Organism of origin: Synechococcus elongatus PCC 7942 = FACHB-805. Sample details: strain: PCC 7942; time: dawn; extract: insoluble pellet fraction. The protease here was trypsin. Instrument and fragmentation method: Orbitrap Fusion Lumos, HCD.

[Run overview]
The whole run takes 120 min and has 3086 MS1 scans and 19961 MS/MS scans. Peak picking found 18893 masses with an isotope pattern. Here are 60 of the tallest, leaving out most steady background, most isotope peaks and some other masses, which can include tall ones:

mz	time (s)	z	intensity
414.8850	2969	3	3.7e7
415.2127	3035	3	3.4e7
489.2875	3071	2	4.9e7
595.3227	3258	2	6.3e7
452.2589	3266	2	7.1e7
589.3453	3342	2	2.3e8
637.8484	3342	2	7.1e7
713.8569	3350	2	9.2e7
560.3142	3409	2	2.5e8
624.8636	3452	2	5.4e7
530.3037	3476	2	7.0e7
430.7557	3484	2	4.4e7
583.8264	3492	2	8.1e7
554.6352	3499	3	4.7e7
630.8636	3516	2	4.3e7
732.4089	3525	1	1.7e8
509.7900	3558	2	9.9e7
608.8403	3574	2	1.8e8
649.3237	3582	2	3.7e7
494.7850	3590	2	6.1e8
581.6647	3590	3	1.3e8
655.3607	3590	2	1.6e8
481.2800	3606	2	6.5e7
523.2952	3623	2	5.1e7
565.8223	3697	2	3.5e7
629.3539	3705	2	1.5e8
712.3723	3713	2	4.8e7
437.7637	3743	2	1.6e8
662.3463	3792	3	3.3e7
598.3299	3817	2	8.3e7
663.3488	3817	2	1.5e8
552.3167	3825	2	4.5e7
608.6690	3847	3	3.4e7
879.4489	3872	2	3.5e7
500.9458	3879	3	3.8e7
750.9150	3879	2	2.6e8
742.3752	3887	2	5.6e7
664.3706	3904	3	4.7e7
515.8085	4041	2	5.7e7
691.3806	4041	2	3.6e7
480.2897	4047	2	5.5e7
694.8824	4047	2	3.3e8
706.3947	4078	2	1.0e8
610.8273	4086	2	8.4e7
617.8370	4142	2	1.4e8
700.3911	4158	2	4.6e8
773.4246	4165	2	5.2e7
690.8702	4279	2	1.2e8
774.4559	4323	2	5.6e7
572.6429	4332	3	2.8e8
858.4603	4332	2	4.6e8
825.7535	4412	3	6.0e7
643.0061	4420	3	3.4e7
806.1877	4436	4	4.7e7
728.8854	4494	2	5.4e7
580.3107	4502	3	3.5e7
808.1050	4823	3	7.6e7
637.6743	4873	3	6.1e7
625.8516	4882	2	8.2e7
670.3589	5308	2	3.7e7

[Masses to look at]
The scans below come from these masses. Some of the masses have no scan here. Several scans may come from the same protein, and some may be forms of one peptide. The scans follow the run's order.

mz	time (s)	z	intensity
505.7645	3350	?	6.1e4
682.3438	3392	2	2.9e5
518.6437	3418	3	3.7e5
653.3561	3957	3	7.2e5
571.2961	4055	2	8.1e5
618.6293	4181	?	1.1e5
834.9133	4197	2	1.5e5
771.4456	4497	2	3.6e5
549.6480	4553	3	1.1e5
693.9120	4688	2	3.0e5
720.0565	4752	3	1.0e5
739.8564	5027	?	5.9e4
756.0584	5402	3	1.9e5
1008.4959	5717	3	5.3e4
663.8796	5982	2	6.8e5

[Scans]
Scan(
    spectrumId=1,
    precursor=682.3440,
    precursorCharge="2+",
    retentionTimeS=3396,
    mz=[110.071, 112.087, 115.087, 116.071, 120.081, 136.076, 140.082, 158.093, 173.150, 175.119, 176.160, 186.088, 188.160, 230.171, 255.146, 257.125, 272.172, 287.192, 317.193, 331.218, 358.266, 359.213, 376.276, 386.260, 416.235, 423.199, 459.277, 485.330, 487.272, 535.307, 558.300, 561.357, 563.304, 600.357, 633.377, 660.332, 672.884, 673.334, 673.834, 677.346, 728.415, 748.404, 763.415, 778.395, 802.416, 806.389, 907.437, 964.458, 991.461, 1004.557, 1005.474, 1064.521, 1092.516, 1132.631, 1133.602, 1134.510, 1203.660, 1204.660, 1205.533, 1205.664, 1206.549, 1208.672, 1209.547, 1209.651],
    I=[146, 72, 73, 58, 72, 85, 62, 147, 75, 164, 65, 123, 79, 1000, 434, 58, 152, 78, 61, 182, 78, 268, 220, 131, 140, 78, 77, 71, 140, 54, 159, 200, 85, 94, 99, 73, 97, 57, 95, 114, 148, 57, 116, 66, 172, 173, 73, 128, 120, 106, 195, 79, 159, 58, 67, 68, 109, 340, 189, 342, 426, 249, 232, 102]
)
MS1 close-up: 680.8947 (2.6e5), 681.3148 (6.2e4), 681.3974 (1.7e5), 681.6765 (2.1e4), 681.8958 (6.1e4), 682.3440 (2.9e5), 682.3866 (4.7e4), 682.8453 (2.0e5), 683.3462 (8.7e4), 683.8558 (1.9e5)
Top candidate: (tmt)-EGFNETGQPR, confident, 99%
From: Amidase enhancer-like (Synpcc7942_1045, Q31PE4)
Matched peaks: 230.171 -> cleaved tag; 255.146 -> y(2)-NH3; 359.213 -> b(1); 1005.474 -> y(9); 331.218 -> a(1); 806.389 -> b(5); 175.119 -> y(1); 1092.516 -> b(8); 558.300 -> y(5); 272.172 -> y(2); 158.093 -> y(1)-NH3; 416.235 -> b(2); 964.458 -> b(7); 677.346 -> b(4); 673.834 -> parent-NH3^2; 563.304 -> b(3); 1064.521 -> a(8); 907.437 -> b(6); 120.081 -> imm. F; 112.087 -> imm. R-NH3; 778.395 -> a(5); 673.334 -> parent-H2O^2; 535.307 -> a(3)
Looks chimeric with: (tmt)-GVVQDQEK(tmt), 2+, precursor 680.90. Ions: 376.276 -> y(1); 386.260 -> b(2); 485.330 -> b(3); 633.377 -> y(3); 728.415 -> b(5); 748.404 -> y(4)

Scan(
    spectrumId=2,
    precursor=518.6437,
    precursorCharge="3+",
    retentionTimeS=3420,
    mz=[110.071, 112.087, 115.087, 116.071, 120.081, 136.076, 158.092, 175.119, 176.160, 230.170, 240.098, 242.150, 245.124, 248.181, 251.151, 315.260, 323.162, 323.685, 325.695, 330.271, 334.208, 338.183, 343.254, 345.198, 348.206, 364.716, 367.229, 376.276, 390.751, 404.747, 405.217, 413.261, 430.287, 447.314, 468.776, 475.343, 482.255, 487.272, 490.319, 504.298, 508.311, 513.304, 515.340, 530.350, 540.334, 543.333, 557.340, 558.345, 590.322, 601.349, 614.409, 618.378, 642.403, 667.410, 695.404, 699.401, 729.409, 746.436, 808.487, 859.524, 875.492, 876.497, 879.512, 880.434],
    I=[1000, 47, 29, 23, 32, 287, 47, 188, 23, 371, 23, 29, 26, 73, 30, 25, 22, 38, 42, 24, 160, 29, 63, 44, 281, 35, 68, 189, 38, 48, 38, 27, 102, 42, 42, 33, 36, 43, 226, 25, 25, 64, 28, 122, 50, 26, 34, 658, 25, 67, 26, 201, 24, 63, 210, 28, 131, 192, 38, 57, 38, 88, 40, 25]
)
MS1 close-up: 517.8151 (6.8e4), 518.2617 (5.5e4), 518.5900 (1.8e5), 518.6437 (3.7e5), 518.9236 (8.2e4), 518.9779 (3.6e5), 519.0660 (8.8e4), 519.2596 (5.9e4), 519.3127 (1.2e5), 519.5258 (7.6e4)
Top candidate: (tmt)-LSQHLQQNK(tmt), confident, 99%
From: Small ribosomal subunit protein uS15 (rpsO, Q31KU0)
Matched peaks: 110.071 -> imm. H; 558.345 -> b(3); 230.170 -> cleaved tag; 348.206 -> b(4)^2; 490.319 -> y(2); 695.404 -> b(4); 618.378 -> y(3); 746.436 -> y(4); 376.276 -> y(1); 729.409 -> y(4)-NH3; 530.350 -> a(3); 430.287 -> b(2); 601.349 -> y(3)-NH3; 343.254 -> b(1); 667.410 -> a(4); 859.524 -> y(5); 540.334 -> b(3)-H2O; 404.747 -> b(5)^2; 468.776 -> b(6)^2; 808.487 -> b(5); 251.151 -> internal HL; 242.150 -> internal LQ; 315.260 -> a(1)

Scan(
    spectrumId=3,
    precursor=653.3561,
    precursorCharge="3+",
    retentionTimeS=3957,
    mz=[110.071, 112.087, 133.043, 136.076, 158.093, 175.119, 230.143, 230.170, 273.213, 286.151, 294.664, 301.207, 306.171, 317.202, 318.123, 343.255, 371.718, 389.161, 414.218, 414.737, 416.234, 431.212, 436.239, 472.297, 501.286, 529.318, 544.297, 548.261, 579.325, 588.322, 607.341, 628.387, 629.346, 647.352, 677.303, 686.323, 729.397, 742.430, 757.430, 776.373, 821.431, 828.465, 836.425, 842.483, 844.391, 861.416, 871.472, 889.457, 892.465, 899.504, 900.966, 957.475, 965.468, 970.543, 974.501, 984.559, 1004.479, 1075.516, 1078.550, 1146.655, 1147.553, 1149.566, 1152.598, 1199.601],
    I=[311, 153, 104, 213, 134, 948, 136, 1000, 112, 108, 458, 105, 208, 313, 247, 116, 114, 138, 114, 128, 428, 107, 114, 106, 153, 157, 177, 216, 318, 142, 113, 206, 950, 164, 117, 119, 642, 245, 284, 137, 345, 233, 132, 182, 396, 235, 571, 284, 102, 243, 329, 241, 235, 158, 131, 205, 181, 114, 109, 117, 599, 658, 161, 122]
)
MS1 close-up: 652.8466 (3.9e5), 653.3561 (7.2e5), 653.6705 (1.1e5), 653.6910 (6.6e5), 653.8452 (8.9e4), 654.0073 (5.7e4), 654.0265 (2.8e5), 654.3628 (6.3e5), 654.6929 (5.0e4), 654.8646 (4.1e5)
Top candidate: (tmt)-SPSQIELLSADEQRR, confident, 99%
From: Bifunctional protein PyrR (pyrR, Q31NM0)
Matched peaks: 230.170 -> cleaved tag; 629.346 -> b(4); 175.119 -> y(1); 871.472 -> b(6); 294.664 -> y(4)^2; 844.391 -> y(7)-NH3; 821.431 -> y(14)^2; 317.202 -> b(1); 742.430 -> b(5); 957.475 -> y(8)-NH3; 861.416 -> y(7); 984.559 -> b(7); 544.297 -> y(9)^2; 647.352 -> parent-H2O^3; 112.087 -> imm. R-NH3; 501.286 -> b(3); 588.322 -> y(4); 230.143 -> y(3)^2; 158.093 -> y(1)-NH3; 974.501 -> y(8); 1199.601 -> y(10)-NH3; 686.323 -> y(5)-NH3; 286.151 -> y(4)-NH3^2; 431.212 -> y(7)^2; 892.465 -> b(14)^2
Looks chimeric with: (tmt)-ADLVEAAAC(cam)R, 2+, precursor 652.85. Ions: 416.234 -> b(2); 529.318 -> b(3); 548.261 -> y(5); 628.387 -> b(4); 677.303 -> y(6); 757.430 -> b(5); 776.373 -> y(7); 828.465 -> b(6); 889.457 -> y(8); 899.504 -> b(7); 970.543 -> b(8); 1004.479 -> y(9)

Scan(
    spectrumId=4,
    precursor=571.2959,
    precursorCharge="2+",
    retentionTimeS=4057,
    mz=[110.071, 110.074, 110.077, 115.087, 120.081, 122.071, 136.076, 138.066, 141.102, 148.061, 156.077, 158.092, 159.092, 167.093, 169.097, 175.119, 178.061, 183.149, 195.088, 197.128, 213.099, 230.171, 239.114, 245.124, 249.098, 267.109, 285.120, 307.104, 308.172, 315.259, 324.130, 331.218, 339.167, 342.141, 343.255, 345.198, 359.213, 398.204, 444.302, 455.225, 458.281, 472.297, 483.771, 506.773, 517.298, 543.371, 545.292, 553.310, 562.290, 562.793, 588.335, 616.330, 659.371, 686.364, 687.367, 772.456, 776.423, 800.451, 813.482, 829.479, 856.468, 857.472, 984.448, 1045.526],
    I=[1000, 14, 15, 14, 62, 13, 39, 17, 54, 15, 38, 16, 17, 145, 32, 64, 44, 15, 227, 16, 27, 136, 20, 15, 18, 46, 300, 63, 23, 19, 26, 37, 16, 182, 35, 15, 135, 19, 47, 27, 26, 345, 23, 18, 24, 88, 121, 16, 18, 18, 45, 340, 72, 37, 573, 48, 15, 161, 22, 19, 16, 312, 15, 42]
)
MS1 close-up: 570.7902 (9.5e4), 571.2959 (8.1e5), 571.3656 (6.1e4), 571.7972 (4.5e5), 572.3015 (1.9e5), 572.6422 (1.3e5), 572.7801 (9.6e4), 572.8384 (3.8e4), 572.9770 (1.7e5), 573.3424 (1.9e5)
Top candidate: (tmt)-EWAAIGHE, confident, 99%
From: Uncharacterized protein (Synpcc7942_0204, Q31RT3)
Matched peaks: 110.071 -> imm. H; 687.367 -> b(4); 616.330 -> b(3); 857.472 -> b(6); 285.120 -> y(2); 195.088 -> internal GH; 342.141 -> y(3); 800.451 -> b(5); 167.093 -> internal GH-CO; 230.171 -> cleaved tag; 359.213 -> b(1); 545.292 -> b(2); 659.371 -> a(4); 772.456 -> a(5); 267.109 -> y(2)-H2O; 588.335 -> a(3); 331.218 -> a(1); 455.225 -> y(4); 324.130 -> y(3)-H2O; 517.298 -> a(2); 308.172 -> internal IGH; 829.479 -> a(6); 562.290 -> parent-H2O^2; 562.793 -> parent-H2O^2 isotope; 159.092 -> imm. W; 148.061 -> y(1)

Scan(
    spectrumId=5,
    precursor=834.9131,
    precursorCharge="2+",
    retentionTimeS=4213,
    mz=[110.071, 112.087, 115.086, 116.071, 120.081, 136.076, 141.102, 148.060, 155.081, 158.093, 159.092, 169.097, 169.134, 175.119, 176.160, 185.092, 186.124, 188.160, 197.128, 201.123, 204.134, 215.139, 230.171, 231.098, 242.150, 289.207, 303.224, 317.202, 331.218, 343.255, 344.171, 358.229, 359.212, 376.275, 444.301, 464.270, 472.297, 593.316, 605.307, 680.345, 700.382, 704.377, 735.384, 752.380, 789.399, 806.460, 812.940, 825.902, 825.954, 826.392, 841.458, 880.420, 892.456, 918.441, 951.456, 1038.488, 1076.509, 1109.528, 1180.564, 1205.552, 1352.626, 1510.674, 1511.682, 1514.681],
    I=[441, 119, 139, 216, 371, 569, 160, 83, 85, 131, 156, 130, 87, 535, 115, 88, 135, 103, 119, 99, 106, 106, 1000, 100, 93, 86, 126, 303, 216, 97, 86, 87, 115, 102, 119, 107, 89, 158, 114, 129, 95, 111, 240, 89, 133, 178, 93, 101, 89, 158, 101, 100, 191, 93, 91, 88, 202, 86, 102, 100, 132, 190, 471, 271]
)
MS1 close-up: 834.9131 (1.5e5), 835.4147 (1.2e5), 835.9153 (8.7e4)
Top candidate: (tmt)-SFESAEASAAQWR, confident, 99%
From: Amidase enhancer-like (Synpcc7942_1045, Q31PE4)
Matched peaks: 230.171 -> cleaved tag; 175.119 -> y(1); 120.081 -> imm. F; 317.202 -> b(1); 1076.509 -> y(10); 593.316 -> b(3); 826.392 -> parent-NH3^2; 159.092 -> imm. W; 789.399 -> y(7); 1352.626 -> y(12); 158.093 -> y(1)-NH3; 680.345 -> b(4); 112.087 -> imm. R-NH3; 464.270 -> b(2); 1180.564 -> b(10); 825.902 -> parent-H2O^2; 880.420 -> b(6); 1205.552 -> y(11); 918.441 -> y(8); 951.456 -> b(7); 1038.488 -> b(8); 289.207 -> a(1); 1109.528 -> b(9); 344.171 -> y(2)-NH3

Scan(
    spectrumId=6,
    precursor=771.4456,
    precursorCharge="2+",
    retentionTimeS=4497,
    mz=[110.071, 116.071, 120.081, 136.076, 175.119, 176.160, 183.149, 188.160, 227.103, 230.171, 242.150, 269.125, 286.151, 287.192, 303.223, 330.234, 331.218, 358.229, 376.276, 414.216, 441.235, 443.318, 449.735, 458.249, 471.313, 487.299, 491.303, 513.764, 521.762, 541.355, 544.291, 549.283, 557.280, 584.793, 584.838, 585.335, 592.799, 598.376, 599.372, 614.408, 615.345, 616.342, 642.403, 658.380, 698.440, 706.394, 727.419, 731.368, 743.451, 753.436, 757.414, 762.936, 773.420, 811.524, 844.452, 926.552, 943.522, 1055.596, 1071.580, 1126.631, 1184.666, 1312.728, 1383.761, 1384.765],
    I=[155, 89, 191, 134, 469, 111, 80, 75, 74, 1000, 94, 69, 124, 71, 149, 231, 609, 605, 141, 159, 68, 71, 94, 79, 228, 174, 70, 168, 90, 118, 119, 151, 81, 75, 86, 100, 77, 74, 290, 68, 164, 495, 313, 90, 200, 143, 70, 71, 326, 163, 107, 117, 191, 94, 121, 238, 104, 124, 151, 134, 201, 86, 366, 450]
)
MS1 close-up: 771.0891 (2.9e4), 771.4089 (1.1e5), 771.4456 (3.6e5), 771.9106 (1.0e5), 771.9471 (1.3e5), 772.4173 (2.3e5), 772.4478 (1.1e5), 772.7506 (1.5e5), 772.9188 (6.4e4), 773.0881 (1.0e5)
Top candidate: (tmt)-QIQVLDEALQR, confident, 99%
From: Circadian input-output histidine kinase CikA (Synpcc7942_1816, Q31M73)
Matched peaks: 230.171 -> cleaved tag; 358.229 -> b(1); 616.342 -> y(5); 175.119 -> y(1); 599.372 -> b(3); 926.552 -> b(6); 330.234 -> a(1); 471.313 -> b(2); 1184.666 -> y(10); 698.440 -> b(4); 487.299 -> y(4); 414.216 -> y(7)-NH3^2; 1071.580 -> y(9); 1126.631 -> b(8); 286.151 -> y(2)-NH3; 1055.596 -> b(7); 844.452 -> y(7); 762.936 -> parent-NH3^2; 943.522 -> y(8); 811.524 -> b(5); 443.318 -> a(2); 731.368 -> y(6)

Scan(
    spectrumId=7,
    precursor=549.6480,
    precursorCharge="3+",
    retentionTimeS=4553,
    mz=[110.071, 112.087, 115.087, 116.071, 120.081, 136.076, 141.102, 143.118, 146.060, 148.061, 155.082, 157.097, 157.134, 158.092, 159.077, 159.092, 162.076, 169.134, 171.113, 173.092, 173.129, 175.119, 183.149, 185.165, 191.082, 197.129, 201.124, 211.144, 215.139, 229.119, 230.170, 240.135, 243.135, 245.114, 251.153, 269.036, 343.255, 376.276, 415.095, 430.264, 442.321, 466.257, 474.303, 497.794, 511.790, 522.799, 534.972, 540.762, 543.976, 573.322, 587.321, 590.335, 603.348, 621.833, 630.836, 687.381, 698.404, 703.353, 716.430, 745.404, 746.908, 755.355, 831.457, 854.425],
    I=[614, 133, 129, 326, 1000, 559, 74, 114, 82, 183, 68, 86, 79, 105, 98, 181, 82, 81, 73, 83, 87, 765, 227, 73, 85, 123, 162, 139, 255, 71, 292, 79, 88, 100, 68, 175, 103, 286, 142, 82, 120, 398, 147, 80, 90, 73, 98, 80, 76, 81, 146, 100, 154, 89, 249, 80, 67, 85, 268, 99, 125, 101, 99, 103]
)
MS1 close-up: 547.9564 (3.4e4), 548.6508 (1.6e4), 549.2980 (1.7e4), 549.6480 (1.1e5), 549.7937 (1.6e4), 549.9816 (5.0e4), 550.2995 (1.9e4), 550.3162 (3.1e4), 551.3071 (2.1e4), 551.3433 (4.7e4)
Top candidate: (tmt)-DRLTTDLESIVR, fairly confident, 95%
From: Homoserine dehydrogenase (Synpcc7942_2090, Q31LE9)
Matched peaks: 175.119 -> y(1); 466.257 -> b(6)^2; 230.170 -> cleaved tag; 716.430 -> y(6); 630.836 -> b(9)^2; 603.348 -> y(5); 474.303 -> y(4); 587.321 -> b(8)^2; 112.087 -> imm. R-NH3; 158.092 -> y(1)-NH3; 831.457 -> y(7); 621.833 -> b(9)-H2O^2; 687.381 -> b(10)^2; 543.976 -> parent-NH3^3; 522.799 -> b(7)^2; 251.153 -> b(2)^2; 698.404 -> b(4)-NH3

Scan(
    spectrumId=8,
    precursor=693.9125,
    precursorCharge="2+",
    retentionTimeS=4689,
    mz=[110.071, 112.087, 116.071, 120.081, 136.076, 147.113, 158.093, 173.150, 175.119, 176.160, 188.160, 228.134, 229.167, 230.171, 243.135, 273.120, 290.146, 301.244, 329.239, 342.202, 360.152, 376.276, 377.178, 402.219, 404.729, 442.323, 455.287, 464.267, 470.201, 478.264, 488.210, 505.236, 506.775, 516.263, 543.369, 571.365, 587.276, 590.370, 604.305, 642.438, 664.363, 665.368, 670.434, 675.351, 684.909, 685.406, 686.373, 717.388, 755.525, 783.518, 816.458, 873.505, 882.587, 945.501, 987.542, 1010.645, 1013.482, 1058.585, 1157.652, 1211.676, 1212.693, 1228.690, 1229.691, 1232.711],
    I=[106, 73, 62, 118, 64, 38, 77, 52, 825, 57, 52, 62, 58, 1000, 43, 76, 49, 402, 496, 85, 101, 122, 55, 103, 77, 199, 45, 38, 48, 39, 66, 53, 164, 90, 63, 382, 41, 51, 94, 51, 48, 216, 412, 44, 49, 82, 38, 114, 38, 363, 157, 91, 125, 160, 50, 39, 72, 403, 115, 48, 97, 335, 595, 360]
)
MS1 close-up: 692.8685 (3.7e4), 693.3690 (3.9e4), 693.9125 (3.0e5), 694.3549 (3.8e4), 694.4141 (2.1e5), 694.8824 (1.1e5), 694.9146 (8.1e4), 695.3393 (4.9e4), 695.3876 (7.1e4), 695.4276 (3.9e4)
Top candidate: (tmt)-VLEVIVQSDR, confident, 99%
From: Amidase enhancer-like (Synpcc7942_1045, Q31PE4)
Matched peaks: 230.171 -> cleaved tag; 175.119 -> y(1); 329.239 -> b(1); 670.434 -> b(4); 1058.585 -> y(9); 301.244 -> a(1); 571.365 -> b(3); 783.518 -> b(5); 442.323 -> b(2); 945.501 -> y(8); 816.458 -> y(7); 882.587 -> b(6); 717.388 -> y(6); 360.152 -> y(3)-NH3; 1212.693 -> b(9); 604.305 -> y(5); 342.202 -> internal LEV; 685.406 -> parent-H2O^2 isotope; 158.093 -> y(1)-NH3; 273.120 -> y(2)-NH3; 112.087 -> imm. R-NH3; 488.210 -> y(4)-NH3; 543.369 -> a(3); 228.134 -> internal VQ; 377.178 -> y(3); 505.236 -> y(4); 642.438 -> a(4); 290.146 -> y(2); 684.909 -> parent-H2O^2; 455.287 -> internal LEVI; 243.135 -> internal LE; 587.276 -> y(5)-NH3; 1010.645 -> b(7); 755.525 -> a(5)
Looks chimeric with: (tmt)-GDNPWVDK(tmt), 2+, precursor 694.88. Ions: 376.276 -> y(1); 402.219 -> b(2); 516.263 -> b(3); 590.370 -> y(3); 873.505 -> y(5); 987.542 -> y(6); 1013.482 -> b(7)

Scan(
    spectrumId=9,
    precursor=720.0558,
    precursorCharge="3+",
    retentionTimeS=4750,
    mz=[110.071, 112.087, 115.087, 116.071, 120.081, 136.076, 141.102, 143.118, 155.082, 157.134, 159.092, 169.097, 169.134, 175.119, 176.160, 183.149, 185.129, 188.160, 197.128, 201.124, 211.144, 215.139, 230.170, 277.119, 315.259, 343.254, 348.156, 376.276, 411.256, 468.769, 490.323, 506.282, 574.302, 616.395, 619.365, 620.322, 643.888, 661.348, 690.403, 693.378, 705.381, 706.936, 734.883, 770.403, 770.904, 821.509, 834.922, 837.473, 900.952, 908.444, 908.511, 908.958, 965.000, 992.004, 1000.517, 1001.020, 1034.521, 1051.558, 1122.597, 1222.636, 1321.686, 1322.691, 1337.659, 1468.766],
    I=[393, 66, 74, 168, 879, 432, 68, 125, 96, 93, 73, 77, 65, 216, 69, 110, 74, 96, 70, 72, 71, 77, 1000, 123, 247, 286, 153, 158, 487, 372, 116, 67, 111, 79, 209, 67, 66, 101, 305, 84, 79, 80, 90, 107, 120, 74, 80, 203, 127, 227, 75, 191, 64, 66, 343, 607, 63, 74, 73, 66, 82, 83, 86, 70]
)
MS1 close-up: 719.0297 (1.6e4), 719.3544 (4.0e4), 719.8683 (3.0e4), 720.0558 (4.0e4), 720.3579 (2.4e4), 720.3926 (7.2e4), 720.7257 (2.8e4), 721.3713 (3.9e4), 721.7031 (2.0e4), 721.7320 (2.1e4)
Top candidate: (tmt)-IFEAFAQADDSTTRK(tmt), confident, 99%
From: Circadian input-output histidine kinase CikA (Synpcc7942_1816, Q31M73)
Matched peaks: 230.170 -> cleaved tag; 120.081 -> imm. F; 411.256 -> y(5)^2; 468.769 -> y(6)^2; 690.403 -> b(4); 343.254 -> b(1); 315.259 -> a(1); 619.365 -> b(3); 837.473 -> b(5); 376.276 -> y(1); 348.156 -> internal FEA; 277.119 -> internal FE; 770.904 -> y(12)^2 isotope; 490.323 -> b(2); 770.403 -> y(12)^2; 661.348 -> y(10)^2; 734.883 -> y(11)^2; 1337.659 -> b(10); 1322.691 -> y(10) isotope; 1321.686 -> y(10); 834.922 -> y(13)^2; 616.395 -> y(3)-NH3; 908.511 -> b(6); 1051.558 -> y(7); 821.509 -> y(5); 1122.597 -> y(8); 1468.766 -> y(11); 1222.636 -> b(9); 112.087 -> imm. R-NH3

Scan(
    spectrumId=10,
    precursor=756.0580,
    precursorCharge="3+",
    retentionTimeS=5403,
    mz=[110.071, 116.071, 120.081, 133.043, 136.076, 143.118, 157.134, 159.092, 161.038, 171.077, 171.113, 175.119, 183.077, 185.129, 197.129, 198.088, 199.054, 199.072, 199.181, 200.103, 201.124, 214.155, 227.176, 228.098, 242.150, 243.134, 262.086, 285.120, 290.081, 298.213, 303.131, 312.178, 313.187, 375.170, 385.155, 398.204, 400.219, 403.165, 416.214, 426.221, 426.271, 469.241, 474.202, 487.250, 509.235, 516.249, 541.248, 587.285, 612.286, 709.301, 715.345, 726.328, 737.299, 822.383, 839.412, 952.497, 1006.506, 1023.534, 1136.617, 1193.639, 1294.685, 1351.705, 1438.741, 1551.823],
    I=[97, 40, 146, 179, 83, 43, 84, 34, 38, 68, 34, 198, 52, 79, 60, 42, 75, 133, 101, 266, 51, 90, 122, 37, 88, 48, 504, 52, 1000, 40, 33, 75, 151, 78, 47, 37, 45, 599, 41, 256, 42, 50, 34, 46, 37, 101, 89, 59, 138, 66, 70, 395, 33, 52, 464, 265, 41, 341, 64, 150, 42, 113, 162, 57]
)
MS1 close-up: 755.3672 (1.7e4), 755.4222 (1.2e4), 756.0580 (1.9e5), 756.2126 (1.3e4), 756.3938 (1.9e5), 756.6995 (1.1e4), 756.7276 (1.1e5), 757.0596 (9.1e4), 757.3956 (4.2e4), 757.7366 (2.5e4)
Top candidate: C(cam)ELLAQLSGTGLAILNADNHR, confident, 99%
From: UDP-N-acetylmuramoyl-tripeptide--D-alanyl-D-alanine ligase (murF, Q31M48)
Matched peaks: 290.081 -> b(2); 403.165 -> b(3); 262.086 -> a(2); 839.412 -> y(7); 726.328 -> y(6); 1023.534 -> y(9); 200.103 -> internal AQ; 952.497 -> y(8); 426.221 -> y(3); 175.119 -> y(1); 133.043 -> a(1); 1438.741 -> y(14); 313.187 -> internal LAQ; 1193.639 -> y(11); 612.286 -> y(5); 227.176 -> internal LL; 1351.705 -> y(13); 516.249 -> b(4); 199.181 -> internal LL-CO; 110.071 -> imm. H; 214.155 -> internal QL-CO; 541.248 -> y(4); 242.150 -> internal QL; 157.134 -> internal LA-CO; 185.129 -> internal LA; 375.170 -> a(3); 312.178 -> y(2); 715.345 -> b(6); 709.301 -> y(6)-NH3; 1136.617 -> y(10); 587.285 -> b(5); 1551.823 -> y(15); 822.383 -> y(7)-NH3; 201.124 -> internal LS; 243.134 -> internal EL; 385.155 -> b(3)-H2O; 400.219 -> internal AQLS; 143.118 -> internal GL-CO; 1294.685 -> y(12); 426.271 -> internal LLAQ; 1006.506 -> y(9)-NH3; 298.213 -> internal LLA; 171.113 -> internal GL; 303.131 -> internal SGTG

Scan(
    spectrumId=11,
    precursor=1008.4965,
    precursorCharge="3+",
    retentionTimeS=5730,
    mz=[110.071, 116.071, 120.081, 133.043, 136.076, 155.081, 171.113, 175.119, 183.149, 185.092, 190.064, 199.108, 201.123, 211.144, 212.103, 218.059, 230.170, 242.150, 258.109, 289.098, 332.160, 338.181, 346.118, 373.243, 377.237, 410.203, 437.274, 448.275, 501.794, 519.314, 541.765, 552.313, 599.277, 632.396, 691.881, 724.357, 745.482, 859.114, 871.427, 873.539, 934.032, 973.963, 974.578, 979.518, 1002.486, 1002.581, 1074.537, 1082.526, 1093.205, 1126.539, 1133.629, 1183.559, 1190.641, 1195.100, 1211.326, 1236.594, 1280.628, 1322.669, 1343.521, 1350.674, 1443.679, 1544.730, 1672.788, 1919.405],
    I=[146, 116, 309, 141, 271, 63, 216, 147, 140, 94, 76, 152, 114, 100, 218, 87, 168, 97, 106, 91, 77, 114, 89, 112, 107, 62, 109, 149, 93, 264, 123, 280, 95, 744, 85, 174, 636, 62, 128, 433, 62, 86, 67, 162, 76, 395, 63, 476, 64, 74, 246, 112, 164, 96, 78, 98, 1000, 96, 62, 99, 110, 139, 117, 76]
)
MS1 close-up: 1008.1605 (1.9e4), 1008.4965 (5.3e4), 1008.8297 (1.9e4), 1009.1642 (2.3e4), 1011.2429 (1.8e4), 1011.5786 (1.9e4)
Top candidate: (tmt)-FAALIQEMGC(cam)QTYPTPNFGDTLYR at M+1, confident, 99%
From: Flavin-containing monoamine oxidase (Synpcc7942_0369, Q31RB8)
Matched peaks: 1280.628 -> y(11); 632.396 -> b(4); 745.482 -> b(5); 1082.526 -> y(9); 873.539 -> b(6); 1002.581 -> b(7); 120.081 -> imm. F; 552.313 -> y(4); 136.076 -> imm. Y; 519.314 -> b(3); 1133.629 -> b(8); 212.103 -> internal PN; 171.113 -> internal PT-CO; 724.357 -> y(6); 230.170 -> cleaved tag; 1190.641 -> b(9); 199.108 -> internal PT; 448.275 -> b(2); 175.119 -> y(1); 133.043 -> imm. C(cam); 1544.730 -> y(13); 871.427 -> y(7); 541.765 -> y(9)^2; 1672.788 -> y(14); 338.181 -> y(2); 1183.559 -> y(10); 1443.679 -> y(12); 377.237 -> b(1); 258.109 -> internal QE; 1350.674 -> b(10); 242.150 -> internal IQ; 1322.669 -> a(10); 289.098 -> internal C(cam)Q; 346.118 -> internal GC(cam)Q; 218.059 -> internal GC(cam); 190.064 -> internal GC(cam)-CO; 1002.486 -> parent-NH3^3; 974.578 -> a(7); 410.203 -> internal PTPN

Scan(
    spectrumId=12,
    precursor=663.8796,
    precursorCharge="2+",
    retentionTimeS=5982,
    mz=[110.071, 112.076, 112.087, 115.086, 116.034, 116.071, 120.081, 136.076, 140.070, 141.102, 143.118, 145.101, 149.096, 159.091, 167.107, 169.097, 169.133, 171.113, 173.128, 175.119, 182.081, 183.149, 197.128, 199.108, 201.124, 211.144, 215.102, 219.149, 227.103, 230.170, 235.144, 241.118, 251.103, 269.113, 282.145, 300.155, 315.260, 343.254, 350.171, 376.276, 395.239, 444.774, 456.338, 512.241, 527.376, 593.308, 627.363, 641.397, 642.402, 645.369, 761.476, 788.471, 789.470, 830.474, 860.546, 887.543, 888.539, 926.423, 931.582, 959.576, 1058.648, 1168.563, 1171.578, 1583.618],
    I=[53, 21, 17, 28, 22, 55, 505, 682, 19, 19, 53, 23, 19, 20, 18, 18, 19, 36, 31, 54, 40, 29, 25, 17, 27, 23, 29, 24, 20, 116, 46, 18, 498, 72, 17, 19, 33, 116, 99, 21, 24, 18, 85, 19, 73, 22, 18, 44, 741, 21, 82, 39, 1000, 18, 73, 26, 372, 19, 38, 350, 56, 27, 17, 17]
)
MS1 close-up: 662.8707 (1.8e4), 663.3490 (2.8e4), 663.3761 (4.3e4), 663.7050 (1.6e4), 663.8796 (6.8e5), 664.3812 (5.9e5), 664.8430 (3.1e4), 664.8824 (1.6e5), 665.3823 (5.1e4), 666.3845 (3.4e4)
Top candidate: (tmt)-ILADFVAVYS, confident, 99%
From: UDP-N-acetylmuramoyl-tripeptide--D-alanyl-D-alanine ligase (murF, Q31M48)
Matched peaks: 789.470 -> b(5); 642.402 -> b(4); 136.076 -> imm. Y; 120.081 -> imm. F; 251.103 -> y(2)-H2O; 888.539 -> b(6); 959.576 -> b(7); 230.170 -> cleaved tag; 343.254 -> b(1); 350.171 -> y(3)-H2O; 456.338 -> b(2); 761.476 -> a(5); 860.546 -> a(6); 527.376 -> b(3); 269.113 -> y(2); 1058.648 -> b(8); 143.118 -> internal VA-CO; 931.582 -> a(7); 171.113 -> internal VA; 315.260 -> a(1); 300.155 -> internal LAD

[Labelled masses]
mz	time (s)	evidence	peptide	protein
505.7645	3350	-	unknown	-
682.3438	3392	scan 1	(tmt)-EGFNETGQPR	Amidase enhancer-like (Q31PE4)
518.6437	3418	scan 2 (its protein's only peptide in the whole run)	(tmt)-LSQHLQQNK(tmt)	rpsO (rests on one peptide)
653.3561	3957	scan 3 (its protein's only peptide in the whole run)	(tmt)-SPSQIELLSADEQRR	pyrR (rests on one peptide)
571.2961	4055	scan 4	(tmt)-EWAAIGHE	Uncharacterized protein (Q31RT3)
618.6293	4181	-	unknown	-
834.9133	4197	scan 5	(tmt)-SFESAEASAAQWR	Amidase enhancer-like (Q31PE4)
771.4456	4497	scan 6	(tmt)-QIQVLDEALQR	Circadian input-output histidine kinase CikA (Q31M73)
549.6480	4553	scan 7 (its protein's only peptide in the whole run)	(tmt)-DRLTTDLESIVR	Homoserine dehydrogenase (Q31LE9) (rests on one peptide)
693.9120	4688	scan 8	(tmt)-VLEVIVQSDR	Amidase enhancer-like (Q31PE4)
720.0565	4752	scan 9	(tmt)-IFEAFAQADDSTTRK(tmt)	Circadian input-output histidine kinase CikA (Q31M73)
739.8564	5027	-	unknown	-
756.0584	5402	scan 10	C(cam)ELLAQLSGTGLAILNADNHR	murF
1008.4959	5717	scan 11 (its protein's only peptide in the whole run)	(tmt)-FAALIQEMGC(cam)QTYPTPNFGDTLYR at M+1	Flavin-containing monoamine oxidase (Q31RB8) (rests on one peptide)
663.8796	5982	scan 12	(tmt)-ILADFVAVYS	murF

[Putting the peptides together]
- Scans 1, 5 and 8: 3 peptides of Amidase enhancer-like (Synpcc7942_1045, Q31PE4). These scans cover residues 101-113, 364-373 and 420-429 of its 523 residues.
- Scans 6 and 9: 2 peptides of Circadian input-output histidine kinase CikA (Synpcc7942_1816, Q31M73). These scans cover residues 74-84 and 647-661 of its 977 residues.
- Scans 10 and 12: 2 peptides of UDP-N-acetylmuramoyl-tripeptide--D-alanyl-D-alanine ligase (murF, Q31M48). These scans cover residues 214-234 and 444-453 of its 455 residues.